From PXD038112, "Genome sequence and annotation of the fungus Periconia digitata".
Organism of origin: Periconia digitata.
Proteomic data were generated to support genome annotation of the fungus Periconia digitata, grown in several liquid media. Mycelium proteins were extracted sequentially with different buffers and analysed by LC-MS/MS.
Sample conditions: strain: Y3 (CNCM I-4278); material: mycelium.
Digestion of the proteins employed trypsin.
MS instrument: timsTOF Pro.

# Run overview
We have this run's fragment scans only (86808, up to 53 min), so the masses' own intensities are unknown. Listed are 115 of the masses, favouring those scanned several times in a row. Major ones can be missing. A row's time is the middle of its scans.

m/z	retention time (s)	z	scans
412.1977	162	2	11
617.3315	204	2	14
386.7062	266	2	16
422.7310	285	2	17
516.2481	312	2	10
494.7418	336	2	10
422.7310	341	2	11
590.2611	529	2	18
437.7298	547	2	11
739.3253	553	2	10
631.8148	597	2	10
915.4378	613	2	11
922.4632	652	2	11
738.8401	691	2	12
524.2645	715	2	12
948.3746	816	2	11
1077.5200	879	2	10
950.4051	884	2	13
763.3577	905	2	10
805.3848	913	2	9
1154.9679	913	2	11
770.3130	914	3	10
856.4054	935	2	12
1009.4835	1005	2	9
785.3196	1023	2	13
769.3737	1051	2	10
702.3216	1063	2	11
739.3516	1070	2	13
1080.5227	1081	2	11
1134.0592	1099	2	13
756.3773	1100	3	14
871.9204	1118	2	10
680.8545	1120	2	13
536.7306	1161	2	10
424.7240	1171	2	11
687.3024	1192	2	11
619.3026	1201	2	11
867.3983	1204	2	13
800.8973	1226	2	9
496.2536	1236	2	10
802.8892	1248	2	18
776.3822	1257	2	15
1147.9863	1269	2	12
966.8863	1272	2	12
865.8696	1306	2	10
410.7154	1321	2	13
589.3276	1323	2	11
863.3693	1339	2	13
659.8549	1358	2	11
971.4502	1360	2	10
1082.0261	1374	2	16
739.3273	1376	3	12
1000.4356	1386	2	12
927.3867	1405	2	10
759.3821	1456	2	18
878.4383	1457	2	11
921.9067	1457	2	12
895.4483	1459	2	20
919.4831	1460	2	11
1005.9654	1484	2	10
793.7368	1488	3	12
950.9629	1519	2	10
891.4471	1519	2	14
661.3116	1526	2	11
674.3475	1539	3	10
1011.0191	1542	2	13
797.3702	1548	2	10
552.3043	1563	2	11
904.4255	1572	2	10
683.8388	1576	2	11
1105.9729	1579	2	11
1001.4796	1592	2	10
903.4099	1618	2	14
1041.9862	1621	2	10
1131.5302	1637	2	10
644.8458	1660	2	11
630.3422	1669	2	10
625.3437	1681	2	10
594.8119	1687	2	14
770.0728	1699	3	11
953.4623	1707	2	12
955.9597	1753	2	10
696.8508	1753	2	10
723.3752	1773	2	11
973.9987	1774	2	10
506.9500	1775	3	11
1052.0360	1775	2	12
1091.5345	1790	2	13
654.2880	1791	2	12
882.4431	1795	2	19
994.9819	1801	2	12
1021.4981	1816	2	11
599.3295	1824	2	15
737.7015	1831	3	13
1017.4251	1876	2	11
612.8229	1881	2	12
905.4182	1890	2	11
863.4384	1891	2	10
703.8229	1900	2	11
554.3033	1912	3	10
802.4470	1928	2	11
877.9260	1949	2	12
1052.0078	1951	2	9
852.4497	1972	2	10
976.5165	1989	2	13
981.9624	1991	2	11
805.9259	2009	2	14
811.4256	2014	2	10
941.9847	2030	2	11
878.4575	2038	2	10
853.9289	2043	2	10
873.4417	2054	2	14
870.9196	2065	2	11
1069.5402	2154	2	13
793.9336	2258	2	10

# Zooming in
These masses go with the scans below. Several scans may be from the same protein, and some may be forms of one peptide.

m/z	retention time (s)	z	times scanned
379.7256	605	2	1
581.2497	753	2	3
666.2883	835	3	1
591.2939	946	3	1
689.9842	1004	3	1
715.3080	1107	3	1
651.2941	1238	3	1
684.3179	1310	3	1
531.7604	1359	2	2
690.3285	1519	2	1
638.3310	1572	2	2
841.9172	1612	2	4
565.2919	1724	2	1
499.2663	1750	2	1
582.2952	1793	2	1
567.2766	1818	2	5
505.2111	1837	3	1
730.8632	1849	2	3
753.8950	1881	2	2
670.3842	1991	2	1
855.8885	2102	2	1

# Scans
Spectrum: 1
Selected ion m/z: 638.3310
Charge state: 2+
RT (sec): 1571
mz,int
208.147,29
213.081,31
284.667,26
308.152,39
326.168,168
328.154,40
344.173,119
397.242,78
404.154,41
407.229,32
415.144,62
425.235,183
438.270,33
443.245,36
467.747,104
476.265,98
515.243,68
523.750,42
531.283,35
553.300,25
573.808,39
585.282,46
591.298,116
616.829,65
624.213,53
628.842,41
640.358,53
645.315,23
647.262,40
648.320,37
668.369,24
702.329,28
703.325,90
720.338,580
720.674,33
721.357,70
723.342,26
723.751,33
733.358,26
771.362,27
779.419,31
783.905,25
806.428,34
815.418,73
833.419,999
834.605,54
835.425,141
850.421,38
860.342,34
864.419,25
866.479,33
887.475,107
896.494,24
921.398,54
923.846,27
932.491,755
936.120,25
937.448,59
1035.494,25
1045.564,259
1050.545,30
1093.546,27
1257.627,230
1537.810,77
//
Proposed sequence: ETIVLEDSEIK, very high
From: Mannose-1-phosphate guanyltransferase (PDIGIT_LOCUS3410, A0A9W4U8L5)
Fragment annotation: 213.081 b2-H2O | 326.168 b3-H2O | 344.173 b3 | 425.235 b4-H2O | 443.245 b4 | 476.265 y4 | 573.808 y10++ | 591.298 y5 | 702.329 y6-H2O | 703.325 y6-NH3 | 720.338 y6 | 815.418 y7-H2O | 833.419 y7 | 932.491 y8 | 1045.564 y9

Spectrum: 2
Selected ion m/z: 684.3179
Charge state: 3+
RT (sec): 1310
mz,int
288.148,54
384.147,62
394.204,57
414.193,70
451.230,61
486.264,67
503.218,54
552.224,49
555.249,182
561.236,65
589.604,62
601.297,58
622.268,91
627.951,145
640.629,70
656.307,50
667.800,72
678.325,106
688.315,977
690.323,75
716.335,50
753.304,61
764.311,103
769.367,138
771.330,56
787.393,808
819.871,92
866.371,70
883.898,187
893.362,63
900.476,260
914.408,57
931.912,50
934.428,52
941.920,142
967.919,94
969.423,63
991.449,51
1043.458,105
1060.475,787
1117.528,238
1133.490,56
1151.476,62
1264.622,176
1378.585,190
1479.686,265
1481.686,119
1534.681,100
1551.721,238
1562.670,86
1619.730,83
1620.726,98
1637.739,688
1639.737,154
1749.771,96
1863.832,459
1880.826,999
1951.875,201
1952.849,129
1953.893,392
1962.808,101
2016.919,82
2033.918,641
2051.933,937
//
Proposed sequence: VANESATNFGC[Carbamidomethyl]IVSDTHTK, very high
From: Mannose-1-phosphate guanyltransferase (PDIGIT_LOCUS3410, A0A9W4U8L5)
Fragment annotation: 394.204 y7++ | 414.193 b4 | 486.264 y4 | 555.249 b6-NH3 | 589.604 y16+++ | 601.297 y5 | 678.325 precursor-H2O+++ | 688.315 y6 | 787.393 y7 | 883.898 y16++ | 900.476 y8 | 931.912 y17-H2O++ | 934.428 b9 | 967.919 y18-NH3++ | 991.449 b10 | 1117.528 y10 | 1133.490 b11-H2O | 1151.476 b11 | 1264.622 y11 | 1479.686 y13 | 1619.730 y15-H2O | 1620.726 y15-NH3 | 1637.739 y15 | 1749.771 y16-NH3 | 1863.832 y17-NH3 | 1880.826 y17 | 1951.875 y18

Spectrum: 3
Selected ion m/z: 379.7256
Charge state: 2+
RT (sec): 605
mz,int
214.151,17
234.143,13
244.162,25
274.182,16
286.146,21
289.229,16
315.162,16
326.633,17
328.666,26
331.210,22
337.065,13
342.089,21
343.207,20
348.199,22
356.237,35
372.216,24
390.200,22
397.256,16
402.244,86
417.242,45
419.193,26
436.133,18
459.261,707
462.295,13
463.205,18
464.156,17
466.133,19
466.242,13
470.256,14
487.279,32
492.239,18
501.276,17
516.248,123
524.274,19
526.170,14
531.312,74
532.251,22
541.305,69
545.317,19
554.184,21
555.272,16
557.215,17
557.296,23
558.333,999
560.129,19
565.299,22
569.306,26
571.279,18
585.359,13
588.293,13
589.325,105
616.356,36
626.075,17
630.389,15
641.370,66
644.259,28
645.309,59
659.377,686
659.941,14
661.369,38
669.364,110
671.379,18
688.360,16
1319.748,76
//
Proposed sequence: VTVGAGVR, very high
From: Mannose-1-phosphate guanyltransferase (PDIGIT_LOCUS3410, A0A9W4U8L5)
Fragment annotation: 274.182 y2 | 331.210 y3 | 402.244 y4 | 459.261 y5 | 541.305 y6-NH3 | 558.333 y6 | 641.370 y7-H2O | 659.377 y7

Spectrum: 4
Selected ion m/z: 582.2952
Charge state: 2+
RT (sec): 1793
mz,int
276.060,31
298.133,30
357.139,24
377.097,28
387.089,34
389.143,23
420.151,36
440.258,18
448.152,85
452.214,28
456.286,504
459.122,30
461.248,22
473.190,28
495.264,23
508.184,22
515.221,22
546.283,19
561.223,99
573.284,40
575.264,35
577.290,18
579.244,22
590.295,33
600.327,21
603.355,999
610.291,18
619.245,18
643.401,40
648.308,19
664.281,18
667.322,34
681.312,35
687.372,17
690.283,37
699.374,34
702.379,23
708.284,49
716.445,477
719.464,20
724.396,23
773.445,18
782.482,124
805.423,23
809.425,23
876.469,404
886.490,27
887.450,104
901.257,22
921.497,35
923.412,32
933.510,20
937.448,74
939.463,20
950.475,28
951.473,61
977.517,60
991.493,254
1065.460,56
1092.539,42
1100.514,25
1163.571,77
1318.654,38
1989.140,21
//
Proposed sequence: ATDC[Carbamidomethyl]IFPAIR, very high
From: Mannose-1-phosphate guanyltransferase (PDIGIT_LOCUS3410, A0A9W4U8L5)
Fragment annotation: 276.060 int(DC[Carbamidomethyl]) | 389.143 int(DC[Carbamidomethyl]I) | 420.151 a4 | 448.152 b4 | 456.286 y4 | 561.223 b5 | 573.284 precursor-H2O++ | 603.355 y5 | 690.283 b6-H2O | 708.284 b6 | 716.445 y6 | 876.469 y7 | 991.493 y8 | 1092.539 y9 | 1163.571 precursor

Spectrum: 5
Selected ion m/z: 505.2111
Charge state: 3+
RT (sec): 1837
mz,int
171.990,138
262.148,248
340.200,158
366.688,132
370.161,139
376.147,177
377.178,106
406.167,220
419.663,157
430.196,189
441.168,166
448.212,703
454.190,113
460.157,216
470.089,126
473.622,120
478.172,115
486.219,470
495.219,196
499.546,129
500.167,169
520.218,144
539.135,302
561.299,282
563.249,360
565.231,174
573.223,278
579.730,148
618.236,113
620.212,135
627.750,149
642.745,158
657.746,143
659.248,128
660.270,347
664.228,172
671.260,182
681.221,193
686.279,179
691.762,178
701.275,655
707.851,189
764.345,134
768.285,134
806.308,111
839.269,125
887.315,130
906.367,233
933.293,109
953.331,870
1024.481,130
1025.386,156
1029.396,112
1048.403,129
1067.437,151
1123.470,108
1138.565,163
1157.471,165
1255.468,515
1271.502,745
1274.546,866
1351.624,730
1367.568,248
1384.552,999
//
Proposed sequence: LEQDVLSDIADSR, carrying an iron(III) ion in place of three protons (+52.911 Da) at an undetermined site, high
From: Mannose-1-phosphate guanyltransferase (PDIGIT_LOCUS3410, A0A9W4U8L5)
Fragment annotation: 262.148 y2 | 377.178 y3 | 430.196 y4-H2O | 448.212 y4 | 499.546 precursor-NH3+++ | 539.135 b4 | 561.299 y5 | 627.750 y11-NH3++ | 691.762 y12-H2O++ | 953.331 b8 | 1048.403 b9-H2O | 1271.502 y11

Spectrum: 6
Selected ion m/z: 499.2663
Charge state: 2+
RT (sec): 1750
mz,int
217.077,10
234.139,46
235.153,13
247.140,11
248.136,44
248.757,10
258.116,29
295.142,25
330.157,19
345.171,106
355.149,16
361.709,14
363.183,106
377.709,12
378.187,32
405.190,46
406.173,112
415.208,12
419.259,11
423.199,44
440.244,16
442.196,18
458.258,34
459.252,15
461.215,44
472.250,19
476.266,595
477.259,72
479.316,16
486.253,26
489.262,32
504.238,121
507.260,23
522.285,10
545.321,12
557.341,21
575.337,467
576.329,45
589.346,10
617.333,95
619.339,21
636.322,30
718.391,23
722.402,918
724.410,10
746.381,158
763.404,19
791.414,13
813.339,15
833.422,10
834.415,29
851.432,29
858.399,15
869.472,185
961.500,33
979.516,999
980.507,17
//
Proposed sequence: QFFVLESK, very high
From: Mannose-1-phosphate guanyltransferase (PDIGIT_LOCUS3410, A0A9W4U8L5)
Fragment annotation: 234.139 y2 | 247.140 int(FV) | 248.136 a2 | 295.142 int(FF) | 345.171 y3-H2O | 361.709 y6++ | 363.183 y3 | 405.190 b3-H2O | 406.173 b3-NH3 | 423.199 b3 | 458.258 y4-H2O | 459.252 y4-NH3 | 476.266 y4 | 575.337 y5 | 617.333 b5-H2O | 722.402 y6 | 746.381 b6-H2O | 833.422 b7-H2O | 834.415 b7-NH3 | 851.432 b7 | 869.472 y7

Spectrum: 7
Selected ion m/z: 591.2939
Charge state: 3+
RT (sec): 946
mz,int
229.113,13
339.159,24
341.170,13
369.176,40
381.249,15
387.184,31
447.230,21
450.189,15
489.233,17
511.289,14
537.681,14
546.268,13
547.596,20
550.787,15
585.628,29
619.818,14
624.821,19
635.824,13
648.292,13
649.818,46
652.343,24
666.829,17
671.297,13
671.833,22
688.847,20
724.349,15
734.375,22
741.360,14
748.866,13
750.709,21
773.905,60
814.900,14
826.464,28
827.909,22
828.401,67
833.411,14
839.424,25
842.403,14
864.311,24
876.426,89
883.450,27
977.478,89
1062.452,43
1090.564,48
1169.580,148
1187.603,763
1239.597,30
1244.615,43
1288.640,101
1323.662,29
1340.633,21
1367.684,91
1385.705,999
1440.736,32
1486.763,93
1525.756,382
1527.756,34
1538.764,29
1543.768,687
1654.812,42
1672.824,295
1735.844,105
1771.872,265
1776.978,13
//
Proposed sequence: VEGTPTPITSHSTSVMK, very high
From: Mannose-1-phosphate guanyltransferase (PDIGIT_LOCUS3410, A0A9W4U8L5)
Fragment annotation: 369.176 b4-H2O | 387.184 b4 | 447.230 y4-NH3 | 489.233 y9++ | 585.628 precursor-NH3+++ | 635.824 y12-H2O++ | 652.343 y6 | 827.909 y16-H2O++ | 828.401 y16-NH3++ | 876.426 y8 | 977.478 y9 | 1090.564 y10 | 1169.580 y11-H2O | 1187.603 y11 | 1288.640 y12 | 1367.684 y13-H2O | 1385.705 y13 | 1486.763 y14 | 1525.756 y15-H2O | 1543.768 y15 | 1654.812 y16-H2O | 1672.824 y16

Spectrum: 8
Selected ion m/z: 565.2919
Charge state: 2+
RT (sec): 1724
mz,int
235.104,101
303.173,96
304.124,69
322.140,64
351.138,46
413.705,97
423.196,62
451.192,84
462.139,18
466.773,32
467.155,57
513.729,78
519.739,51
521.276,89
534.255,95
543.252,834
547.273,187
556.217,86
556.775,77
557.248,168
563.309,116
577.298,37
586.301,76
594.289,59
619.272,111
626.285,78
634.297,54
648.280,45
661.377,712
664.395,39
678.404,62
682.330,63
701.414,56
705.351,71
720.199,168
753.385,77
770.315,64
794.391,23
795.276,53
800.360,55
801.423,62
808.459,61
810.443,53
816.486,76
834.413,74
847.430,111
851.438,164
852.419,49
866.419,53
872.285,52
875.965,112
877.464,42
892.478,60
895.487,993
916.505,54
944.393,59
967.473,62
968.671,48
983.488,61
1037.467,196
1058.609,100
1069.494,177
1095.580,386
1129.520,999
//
Proposed sequence: SFSFLAGTATK, very low
From: LCCL domain-containing protein (PDIGIT_LOCUS2768, A0A9W4U7E5), if the peptide is right
Fragment annotation: 235.104 b2 | 304.124 b3-H2O | 322.140 b3 | 451.192 b4-H2O | 556.775 precursor-NH3++ | 661.377 y7 | 808.459 y8 | 877.464 y9-H2O | 895.487 y9 | 983.488 b10

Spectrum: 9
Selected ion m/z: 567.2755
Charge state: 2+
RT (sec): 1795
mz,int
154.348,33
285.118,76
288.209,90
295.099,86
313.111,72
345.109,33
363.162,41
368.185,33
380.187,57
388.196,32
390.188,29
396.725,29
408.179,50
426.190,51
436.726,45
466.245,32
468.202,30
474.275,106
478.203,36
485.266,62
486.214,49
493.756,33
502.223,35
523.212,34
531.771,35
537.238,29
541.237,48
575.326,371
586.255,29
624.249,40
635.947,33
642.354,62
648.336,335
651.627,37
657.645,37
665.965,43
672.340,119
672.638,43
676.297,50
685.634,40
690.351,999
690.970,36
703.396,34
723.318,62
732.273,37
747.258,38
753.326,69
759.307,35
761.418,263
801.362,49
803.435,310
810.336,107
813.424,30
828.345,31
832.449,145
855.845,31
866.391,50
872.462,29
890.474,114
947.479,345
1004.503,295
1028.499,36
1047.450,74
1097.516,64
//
Proposed sequence: EGGSLDTWLR, very high
From: Exoribonuclease phosphorolytic domain-containing protein (PDIGIT_LOCUS14185, A0A9W4UUJ9)
Fragment annotation: 313.111 b4-H2O | 426.190 b5-H2O | 436.726 y7-H2O++ | 474.275 y3 | 493.756 y9-H2O++ | 575.326 y4 | 672.340 y5-H2O | 690.351 y5 | 803.435 y6 | 828.345 b8-H2O | 872.462 y7-H2O | 890.474 y7 | 947.479 y8 | 1004.503 y9

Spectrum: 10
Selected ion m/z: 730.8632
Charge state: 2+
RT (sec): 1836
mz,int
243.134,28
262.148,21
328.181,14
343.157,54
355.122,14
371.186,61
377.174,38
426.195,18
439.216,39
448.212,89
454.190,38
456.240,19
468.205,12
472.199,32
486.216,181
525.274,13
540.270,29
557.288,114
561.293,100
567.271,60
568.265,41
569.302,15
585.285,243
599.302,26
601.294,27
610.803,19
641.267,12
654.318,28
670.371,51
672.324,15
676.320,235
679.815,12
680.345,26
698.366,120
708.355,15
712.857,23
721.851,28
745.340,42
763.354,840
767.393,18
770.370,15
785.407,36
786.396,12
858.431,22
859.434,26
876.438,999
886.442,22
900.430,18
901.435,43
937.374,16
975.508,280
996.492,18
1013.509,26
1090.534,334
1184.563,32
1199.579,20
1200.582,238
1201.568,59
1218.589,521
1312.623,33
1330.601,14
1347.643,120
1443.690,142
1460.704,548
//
Relative to scan 5, this peptide measures about 52.90 Da lighter. Recurring here: scan 5's y2, y3, y4 and y5. Moved by the same mass: scan 5's b8 to 900.430, y11 to 1218.589.
Proposed sequence: LEQDVLSDIADSR, very high
From: Mannose-1-phosphate guanyltransferase (PDIGIT_LOCUS3410, A0A9W4U8L5)
Fragment annotation: 243.134 b2 | 262.148 y2 | 343.157 int(QDV) | 371.186 b3 | 377.174 y3 | 448.212 y4 | 456.240 int(QDVL) | 468.205 b4-H2O | 472.199 int(EQDV) | 486.216 b4 | 557.288 a5 | 561.293 y5 | 567.271 b5-H2O | 568.265 b5-NH3 | 585.285 b5 | 601.294 y11-NH3++ | 670.371 a6 | 676.320 y6 | 680.345 b6-H2O | 698.366 b6 | 721.851 precursor-H2O++ | 745.340 y7-H2O | 763.354 y7 | 767.393 b7-H2O | 785.407 b7 | 858.431 y8-H2O | 876.438 y8 | 900.430 b8 | 975.508 y9 | 996.492 b9-NH3 | 1013.509 b9 | 1090.534 y10 | 1199.579 b11 | 1200.582 y11-H2O | 1201.568 y11-NH3 | 1218.589 y11 | 1330.601 y12-NH3 | 1347.643 y12

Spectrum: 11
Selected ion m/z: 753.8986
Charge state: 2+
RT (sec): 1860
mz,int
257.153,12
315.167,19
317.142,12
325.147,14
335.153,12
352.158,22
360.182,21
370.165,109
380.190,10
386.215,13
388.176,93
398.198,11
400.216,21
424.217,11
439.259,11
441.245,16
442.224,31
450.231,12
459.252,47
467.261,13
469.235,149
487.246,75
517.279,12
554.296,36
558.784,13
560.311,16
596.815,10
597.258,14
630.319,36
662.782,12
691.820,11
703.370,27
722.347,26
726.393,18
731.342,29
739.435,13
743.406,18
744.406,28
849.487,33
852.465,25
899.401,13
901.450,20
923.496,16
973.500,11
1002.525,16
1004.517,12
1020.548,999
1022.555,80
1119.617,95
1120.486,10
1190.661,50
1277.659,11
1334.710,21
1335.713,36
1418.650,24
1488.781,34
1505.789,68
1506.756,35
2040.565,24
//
Proposed sequence: TAGSAVPANALYLMK, very high
From: Mannose-1-phosphate guanyltransferase (PDIGIT_LOCUS3410, A0A9W4U8L5)
Fragment annotation: 317.142 b4 | 370.165 b5-H2O | 388.176 b5 | 459.252 a6 | 467.261 int(PANAL) | 469.235 b6-H2O | 487.246 b6 | 554.296 y4 | 560.311 y10++ | 630.319 int(PANALY) | 703.370 y14++ | 852.465 y7 | 923.496 y8 | 1020.548 y9 | 1119.617 y10 | 1190.661 y11 | 1277.659 y12 | 1334.710 y13

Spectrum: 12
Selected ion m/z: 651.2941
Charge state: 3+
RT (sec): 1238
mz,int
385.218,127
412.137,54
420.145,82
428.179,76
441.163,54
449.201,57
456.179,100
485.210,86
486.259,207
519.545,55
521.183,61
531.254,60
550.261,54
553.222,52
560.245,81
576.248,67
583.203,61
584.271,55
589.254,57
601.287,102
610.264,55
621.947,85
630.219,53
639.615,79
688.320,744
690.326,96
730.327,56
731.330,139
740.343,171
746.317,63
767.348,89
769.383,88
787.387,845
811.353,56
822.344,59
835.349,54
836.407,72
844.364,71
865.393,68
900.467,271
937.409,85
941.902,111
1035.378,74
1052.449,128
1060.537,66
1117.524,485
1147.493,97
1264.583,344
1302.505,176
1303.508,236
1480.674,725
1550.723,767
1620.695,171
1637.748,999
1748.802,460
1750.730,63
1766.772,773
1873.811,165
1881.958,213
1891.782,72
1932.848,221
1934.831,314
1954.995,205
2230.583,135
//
Against scan 2, this peptide measures about 99.07 Da lighter. Recurring here: scan 2's y4, y5, y6, y7, y8, y10 and y15. Shifted by that mass: that scan's b9 to 835.349 (b8 here).
Proposed sequence: ANESATNFGC[Carbamidomethyl]IVSDTHTK, very high
From: Mannose-1-phosphate guanyltransferase (PDIGIT_LOCUS3410, A0A9W4U8L5)
Fragment annotation: 385.218 y3 | 486.259 y4 | 550.261 y10-H2O++ | 584.271 y5-NH3 | 601.287 y5 | 688.320 y6 | 731.330 y13-H2O++ | 740.343 y13++ | 767.348 y14-NH3++ | 769.383 y7-H2O | 787.387 y7 | 835.349 b8 | 900.467 y8 | 1035.378 b10-NH3 | 1117.524 y10 | 1147.493 b11-H2O | 1264.583 y11 | 1550.723 y14 | 1620.695 y15-NH3 | 1637.748 y15 | 1748.802 y16-H2O | 1766.772 y16

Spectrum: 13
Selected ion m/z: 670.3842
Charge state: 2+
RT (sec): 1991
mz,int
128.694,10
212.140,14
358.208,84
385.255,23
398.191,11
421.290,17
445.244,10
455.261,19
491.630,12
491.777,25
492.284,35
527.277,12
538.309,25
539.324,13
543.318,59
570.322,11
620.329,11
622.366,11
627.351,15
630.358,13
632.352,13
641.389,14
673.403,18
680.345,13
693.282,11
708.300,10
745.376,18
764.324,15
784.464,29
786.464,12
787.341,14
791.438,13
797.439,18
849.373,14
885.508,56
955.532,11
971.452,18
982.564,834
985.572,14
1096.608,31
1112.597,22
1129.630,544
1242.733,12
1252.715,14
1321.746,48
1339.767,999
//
Proposed sequence: PLFPTIQSAPLR, very high
From: LCCL domain-containing protein (PDIGIT_LOCUS2768, A0A9W4U7E5)
Fragment annotation: 358.208 b3 | 385.255 y3 | 455.261 b4 | 491.777 y9++ | 527.277 int(PTIQS) | 538.309 b5-H2O | 543.318 y5 | 784.464 y7 | 797.439 b7 | 885.508 y8 | 955.532 b9 | 982.564 y9 | 1112.597 y10-NH3 | 1129.630 y10 | 1242.733 y11 | 1339.767 precursor

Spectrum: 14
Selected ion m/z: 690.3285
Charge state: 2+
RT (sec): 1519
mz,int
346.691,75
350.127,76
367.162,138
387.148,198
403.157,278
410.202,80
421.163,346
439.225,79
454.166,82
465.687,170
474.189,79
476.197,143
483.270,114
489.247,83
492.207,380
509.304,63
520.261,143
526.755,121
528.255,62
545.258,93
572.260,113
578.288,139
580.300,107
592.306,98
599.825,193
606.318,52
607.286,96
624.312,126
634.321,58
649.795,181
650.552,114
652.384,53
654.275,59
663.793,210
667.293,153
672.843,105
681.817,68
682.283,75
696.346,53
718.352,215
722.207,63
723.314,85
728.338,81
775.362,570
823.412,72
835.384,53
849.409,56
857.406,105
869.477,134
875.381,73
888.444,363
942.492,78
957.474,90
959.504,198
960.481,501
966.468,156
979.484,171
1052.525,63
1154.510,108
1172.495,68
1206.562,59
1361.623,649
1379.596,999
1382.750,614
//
Proposed sequence: EYQALGTAGGLYH, high
From: Mannose-1-phosphate guanyltransferase (PDIGIT_LOCUS3410, A0A9W4U8L5)
Fragment annotation: 403.157 b3-H2O | 474.189 b4-H2O | 489.247 y4 | 492.207 b4 | 681.817 precursor-NH3++ | 718.352 y7 | 775.362 y8 | 888.444 y9 | 959.504 y10 | 1206.562 b12-H2O

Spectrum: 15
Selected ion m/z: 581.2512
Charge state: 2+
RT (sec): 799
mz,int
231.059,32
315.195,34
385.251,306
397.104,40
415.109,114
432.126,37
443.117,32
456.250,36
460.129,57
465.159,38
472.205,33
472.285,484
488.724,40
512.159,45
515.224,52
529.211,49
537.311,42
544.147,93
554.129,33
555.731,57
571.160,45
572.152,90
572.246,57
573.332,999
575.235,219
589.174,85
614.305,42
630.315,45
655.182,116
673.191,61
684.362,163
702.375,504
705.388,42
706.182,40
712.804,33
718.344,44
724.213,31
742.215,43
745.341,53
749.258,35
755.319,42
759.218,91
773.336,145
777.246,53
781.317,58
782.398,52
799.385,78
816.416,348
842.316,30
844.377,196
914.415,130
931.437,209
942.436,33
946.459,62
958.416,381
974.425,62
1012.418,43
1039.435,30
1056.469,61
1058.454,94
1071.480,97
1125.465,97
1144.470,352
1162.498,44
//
Proposed sequence: DDDNETSPLR, very high
From: LCCL domain-containing protein (PDIGIT_LOCUS2768, A0A9W4U7E5)
Fragment annotation: 231.059 b2 | 385.251 y3 | 460.129 b4 | 472.285 y4 | 515.224 y9-NH3++ | 571.160 b5-H2O | 572.152 b5-NH3 | 572.246 precursor-H2O++ | 573.332 y5 | 589.174 b5 | 673.191 b6-NH3 | 684.362 y6-H2O | 702.375 y6 | 749.258 a7 | 777.246 b7 | 799.385 y7-NH3 | 816.416 y7 | 914.415 y8-NH3 | 931.437 y8

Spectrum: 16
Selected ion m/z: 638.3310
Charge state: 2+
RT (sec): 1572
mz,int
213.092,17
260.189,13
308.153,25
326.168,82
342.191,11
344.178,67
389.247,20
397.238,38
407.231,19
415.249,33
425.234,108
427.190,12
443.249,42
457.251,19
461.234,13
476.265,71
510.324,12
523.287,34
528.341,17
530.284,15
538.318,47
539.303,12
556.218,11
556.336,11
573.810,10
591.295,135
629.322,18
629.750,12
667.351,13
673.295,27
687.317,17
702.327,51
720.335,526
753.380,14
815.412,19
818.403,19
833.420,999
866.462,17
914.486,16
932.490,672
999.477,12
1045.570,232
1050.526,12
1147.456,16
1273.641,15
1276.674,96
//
Same precursor as scan 1 and at about the same time. The peaks in common include scan 1's b4, y4, y5, y6, y7, y8, y9 and y10++.
Proposed sequence: ETIVLEDSEIK, very high
From: Mannose-1-phosphate guanyltransferase (PDIGIT_LOCUS3410, A0A9W4U8L5)
Fragment annotation: 326.168 b3-H2O | 344.178 b3 | 389.247 y3 | 415.249 a4 | 425.234 b4-H2O | 443.249 b4 | 476.265 y4 | 523.287 y9++ | 538.318 b5-H2O | 556.336 b5 | 573.810 y10++ | 591.295 y5 | 629.322 precursor-H2O++ | 667.351 b6-H2O | 702.327 y6-H2O | 720.335 y6 | 815.412 y7-H2O | 833.420 y7 | 914.486 y8-H2O | 932.490 y8 | 1045.570 y9

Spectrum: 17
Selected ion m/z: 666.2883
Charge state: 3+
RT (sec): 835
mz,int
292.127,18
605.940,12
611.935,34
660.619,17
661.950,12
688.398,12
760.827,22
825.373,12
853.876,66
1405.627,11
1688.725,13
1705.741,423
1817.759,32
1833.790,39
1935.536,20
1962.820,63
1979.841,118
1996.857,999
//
Proposed sequence: YQGQDDDDEDKETAVIR, high
From: Mannose-1-phosphate guanyltransferase (PDIGIT_LOCUS3410, A0A9W4U8L5)
Fragment annotation: 292.127 b2 | 611.935 y16+++ | 660.619 precursor-NH3+++ | 688.398 y6 | 760.827 y13++ | 1405.627 y12 | 1688.725 y15-NH3 | 1705.741 y15 | 1833.790 y16 | 1996.857 precursor

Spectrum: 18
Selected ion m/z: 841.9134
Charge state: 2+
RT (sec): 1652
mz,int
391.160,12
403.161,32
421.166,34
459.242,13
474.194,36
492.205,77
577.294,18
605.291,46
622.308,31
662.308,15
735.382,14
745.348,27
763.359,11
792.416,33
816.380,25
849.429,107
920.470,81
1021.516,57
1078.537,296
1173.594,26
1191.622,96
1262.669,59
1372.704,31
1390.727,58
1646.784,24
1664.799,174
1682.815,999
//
Relative to scan 14, this peptide measures about 303.17 Da heavier. Shared peaks include scan 14's b4. Moved by the same mass: scan 14's y4 to 792.416 (y6 here), y7 to 1021.516 (y9 here), y8 to 1078.537 (y10 here), y9 to 1191.622 (y11 here), y10 to 1262.669 (y12 here).
Proposed sequence: EYQALGTAGGLYHFR, very high
From: Mannose-1-phosphate guanyltransferase (PDIGIT_LOCUS3410, A0A9W4U8L5)
Fragment annotation: 403.161 b3-H2O | 421.166 b3 | 459.242 y3 | 474.194 b4-H2O | 492.205 b4 | 577.294 a5 | 605.291 b5 | 622.308 y4 | 662.308 b6 | 735.382 y5 | 745.348 b7-H2O | 763.359 b7 | 792.416 y6 | 816.380 b8-H2O | 849.429 y7 | 920.470 y8 | 1021.516 y9 | 1078.537 y10 | 1173.594 y11-H2O | 1191.622 y11 | 1262.669 y12 | 1372.704 y13-H2O | 1390.727 y13 | 1682.815 precursor

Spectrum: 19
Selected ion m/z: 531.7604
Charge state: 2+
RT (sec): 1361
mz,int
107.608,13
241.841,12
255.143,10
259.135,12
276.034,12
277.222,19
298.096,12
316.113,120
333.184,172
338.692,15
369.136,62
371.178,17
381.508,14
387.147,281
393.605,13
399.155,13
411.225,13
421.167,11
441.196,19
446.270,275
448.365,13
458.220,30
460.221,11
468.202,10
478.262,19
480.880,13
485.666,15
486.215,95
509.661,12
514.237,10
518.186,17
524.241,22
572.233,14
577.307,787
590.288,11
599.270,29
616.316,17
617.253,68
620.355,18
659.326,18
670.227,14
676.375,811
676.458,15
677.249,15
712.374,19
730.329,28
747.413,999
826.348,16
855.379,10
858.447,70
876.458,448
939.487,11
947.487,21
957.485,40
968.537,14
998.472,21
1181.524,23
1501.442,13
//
Proposed sequence: DAEAVMLGTR, very high
From: Mannose-1-phosphate guanyltransferase (PDIGIT_LOCUS3410, A0A9W4U8L5)
Fragment annotation: 259.135 y2-NH3 | 298.096 b3-H2O | 316.113 b3 | 333.184 y3 | 338.692 y6++ | 369.136 b4-H2O | 387.147 b4 | 446.270 y4 | 458.220 a5 | 468.202 b5-H2O | 486.215 b5 | 577.307 y5 | 617.253 b6 | 676.375 y6 | 730.329 b7 | 747.413 y7 | 858.447 y8-H2O | 876.458 y8 | 947.487 y9

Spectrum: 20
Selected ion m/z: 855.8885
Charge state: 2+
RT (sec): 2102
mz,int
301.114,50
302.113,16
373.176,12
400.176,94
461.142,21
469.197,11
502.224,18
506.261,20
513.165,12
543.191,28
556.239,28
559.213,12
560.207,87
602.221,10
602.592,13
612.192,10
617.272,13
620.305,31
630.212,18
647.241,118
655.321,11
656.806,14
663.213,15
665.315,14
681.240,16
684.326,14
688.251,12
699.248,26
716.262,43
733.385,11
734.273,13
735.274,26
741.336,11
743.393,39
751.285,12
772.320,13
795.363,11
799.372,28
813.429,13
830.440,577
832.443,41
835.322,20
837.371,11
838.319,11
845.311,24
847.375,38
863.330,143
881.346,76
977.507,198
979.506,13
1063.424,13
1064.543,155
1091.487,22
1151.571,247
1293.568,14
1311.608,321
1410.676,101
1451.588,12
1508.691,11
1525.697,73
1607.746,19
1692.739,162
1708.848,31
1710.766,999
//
Proposed sequence: NADVC[Carbamidomethyl]SSFPLNDMLK, very high
From: Mannose-1-phosphate guanyltransferase (PDIGIT_LOCUS3410, A0A9W4U8L5)
Fragment annotation: 301.114 b3 | 400.176 b4 | 506.261 y4 | 543.191 b5-NH3 | 560.207 b5 | 620.305 y5 | 630.212 b6-NH3 | 647.241 b6 | 716.262 b7-H2O | 733.385 y6 | 734.273 b7 | 830.440 y7 | 847.375 precursor-NH3++ | 863.330 b8-H2O | 881.346 b8 | 977.507 y8 | 1064.543 y9 | 1091.487 b10 | 1151.571 y10 | 1311.608 y11 | 1410.676 y12 | 1451.588 b13 | 1508.691 y13-NH3 | 1525.697 y13 | 1710.766 precursor

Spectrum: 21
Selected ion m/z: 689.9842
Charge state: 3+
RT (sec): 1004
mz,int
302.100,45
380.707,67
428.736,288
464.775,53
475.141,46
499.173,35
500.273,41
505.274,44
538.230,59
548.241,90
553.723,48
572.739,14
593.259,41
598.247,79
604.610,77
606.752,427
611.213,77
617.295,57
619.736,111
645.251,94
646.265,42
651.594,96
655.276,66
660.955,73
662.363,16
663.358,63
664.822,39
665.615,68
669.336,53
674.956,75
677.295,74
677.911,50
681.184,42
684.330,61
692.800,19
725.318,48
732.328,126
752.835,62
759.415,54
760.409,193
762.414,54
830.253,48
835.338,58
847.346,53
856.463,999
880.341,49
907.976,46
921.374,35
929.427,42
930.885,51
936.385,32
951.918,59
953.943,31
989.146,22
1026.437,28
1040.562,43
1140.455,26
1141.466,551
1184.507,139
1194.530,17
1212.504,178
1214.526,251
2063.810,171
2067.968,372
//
Proposed sequence: PLRDDAEDNDAPPPQVYR, high
From: LCCL domain-containing protein (PDIGIT_LOCUS2768, A0A9W4U7E5)
Fragment annotation: 428.736 y7++ | 598.247 b11-NH3++ | 606.752 b11++ | 646.265 b12-H2O++ | 655.276 b12++ | 662.363 y5 | 684.330 precursor-NH3+++ | 759.415 y6 | 856.463 y7 | 929.427 y16++ | 1026.437 b9 | 1141.466 b10 | 1184.507 a11 | 1212.504 b11 | 2067.968 precursor

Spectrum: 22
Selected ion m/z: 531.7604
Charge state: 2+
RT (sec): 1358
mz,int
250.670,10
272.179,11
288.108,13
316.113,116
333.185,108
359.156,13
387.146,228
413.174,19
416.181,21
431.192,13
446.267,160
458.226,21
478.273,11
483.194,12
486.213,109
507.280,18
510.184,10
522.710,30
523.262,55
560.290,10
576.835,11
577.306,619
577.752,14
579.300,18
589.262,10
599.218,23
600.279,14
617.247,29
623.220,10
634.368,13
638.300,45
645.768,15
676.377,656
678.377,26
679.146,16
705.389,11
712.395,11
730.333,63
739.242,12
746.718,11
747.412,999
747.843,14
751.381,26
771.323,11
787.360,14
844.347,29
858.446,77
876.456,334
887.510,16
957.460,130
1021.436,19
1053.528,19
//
The same precursor as scan 19 and at about the same time. Shared peaks include scan 19's b6, b7, y3, y4, y5, y6, y7 and y8.
Proposed sequence: DAEAVMLGTR, very high
From: Mannose-1-phosphate guanyltransferase (PDIGIT_LOCUS3410, A0A9W4U8L5)
Fragment annotation: 316.113 b3 | 333.185 y3 | 387.146 b4 | 431.192 int(EAVM) | 446.267 y4 | 486.213 b5 | 560.290 y5-NH3 | 577.306 y5 | 589.262 a6 | 617.247 b6 | 676.377 y6 | 730.333 b7 | 747.412 y7 | 787.360 b8 | 858.446 y8-H2O | 876.456 y8

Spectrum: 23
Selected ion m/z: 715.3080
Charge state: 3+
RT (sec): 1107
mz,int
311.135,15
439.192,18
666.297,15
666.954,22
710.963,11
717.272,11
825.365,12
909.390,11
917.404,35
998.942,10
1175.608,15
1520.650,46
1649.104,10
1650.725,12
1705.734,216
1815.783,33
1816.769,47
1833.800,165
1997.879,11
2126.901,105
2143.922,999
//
Against scan 17, this peptide measures about 147.06 Da heavier. The peaks in common include scan 17's y15 and y16. Shifted by that mass: that scan's b2 to 439.192 (b3 here).
Proposed sequence: FYQGQDDDDEDKETAVIR, high
From: Mannose-1-phosphate guanyltransferase (PDIGIT_LOCUS3410, A0A9W4U8L5)
Fragment annotation: 311.135 b2 | 439.192 b3 | 917.404 y16++ | 998.942 y17++ | 1175.608 y10 | 1520.650 y13 | 1705.734 y15 | 1815.783 y16-H2O | 1816.769 y16-NH3 | 1833.800 y16 | 2143.922 precursor

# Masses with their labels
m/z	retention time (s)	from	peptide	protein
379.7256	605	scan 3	VTVGAGVR	Mannose-1-phosphate guanyltransferase (A0A9W4U8L5)
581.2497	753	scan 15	DDDNETSPLR	LCCL domain-containing protein (A0A9W4U7E5)
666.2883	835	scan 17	YQGQDDDDEDKETAVIR	Mannose-1-phosphate guanyltransferase (A0A9W4U8L5)
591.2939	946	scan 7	VEGTPTPITSHSTSVMK	Mannose-1-phosphate guanyltransferase (A0A9W4U8L5)
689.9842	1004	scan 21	PLRDDAEDNDAPPPQVYR	LCCL domain-containing protein (A0A9W4U7E5)
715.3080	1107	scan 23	FYQGQDDDDEDKETAVIR	Mannose-1-phosphate guanyltransferase (A0A9W4U8L5)
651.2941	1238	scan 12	ANESATNFGC[Carbamidomethyl]IVSDTHTK	Mannose-1-phosphate guanyltransferase (A0A9W4U8L5)
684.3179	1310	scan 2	VANESATNFGC[Carbamidomethyl]IVSDTHTK	Mannose-1-phosphate guanyltransferase (A0A9W4U8L5)
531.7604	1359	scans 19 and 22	DAEAVMLGTR	Mannose-1-phosphate guanyltransferase (A0A9W4U8L5)
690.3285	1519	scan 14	EYQALGTAGGLYH	Mannose-1-phosphate guanyltransferase (A0A9W4U8L5)
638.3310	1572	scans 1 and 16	ETIVLEDSEIK	Mannose-1-phosphate guanyltransferase (A0A9W4U8L5)
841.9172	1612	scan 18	EYQALGTAGGLYHFR	Mannose-1-phosphate guanyltransferase (A0A9W4U8L5)
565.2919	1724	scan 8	SFSFLAGTATK (only a guess)	LCCL domain-containing protein (A0A9W4U7E5), if the peptide is right
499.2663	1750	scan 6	QFFVLESK	Mannose-1-phosphate guanyltransferase (A0A9W4U8L5)
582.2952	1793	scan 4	ATDC[Carbamidomethyl]IFPAIR	Mannose-1-phosphate guanyltransferase (A0A9W4U8L5)
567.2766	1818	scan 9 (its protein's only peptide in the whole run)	EGGSLDTWLR	Exoribonuclease phosphorolytic domain-containing protein (A0A9W4UUJ9) (rests on one peptide)
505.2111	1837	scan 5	LEQDVLSDIADSR + an iron(III) ion in place of three protons (+52.911 Da) (site open)	Mannose-1-phosphate guanyltransferase (A0A9W4U8L5)
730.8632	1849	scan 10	LEQDVLSDIADSR	Mannose-1-phosphate guanyltransferase (A0A9W4U8L5)
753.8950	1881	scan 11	TAGSAVPANALYLMK	Mannose-1-phosphate guanyltransferase (A0A9W4U8L5)
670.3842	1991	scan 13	PLFPTIQSAPLR	LCCL domain-containing protein (A0A9W4U7E5)
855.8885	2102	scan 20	NADVC[Carbamidomethyl]SSFPLNDMLK	Mannose-1-phosphate guanyltransferase (A0A9W4U8L5)

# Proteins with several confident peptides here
- Scans 1, 2, 3, 4, 5, 6, 7, 10, 11, 12, 14, 16, 17, 18, 19, 20, 22 and 23: 15 peptides of Mannose-1-phosphate guanyltransferase (PDIGIT_LOCUS3410, A0A9W4U8L5). These scans cover residues 173-187, 202-216, 222-250, 275-284, 309-347, 355-369, 413-420, 423-433 and 455-471 of its 515 residues.
- Scans 13, 15 and 21: 3 peptides of LCCL domain-containing protein (PDIGIT_LOCUS2768, A0A9W4U7E5). These scans cover residues 2-29 and 97-108 of its 644 residues. Scan 8 may belong here too.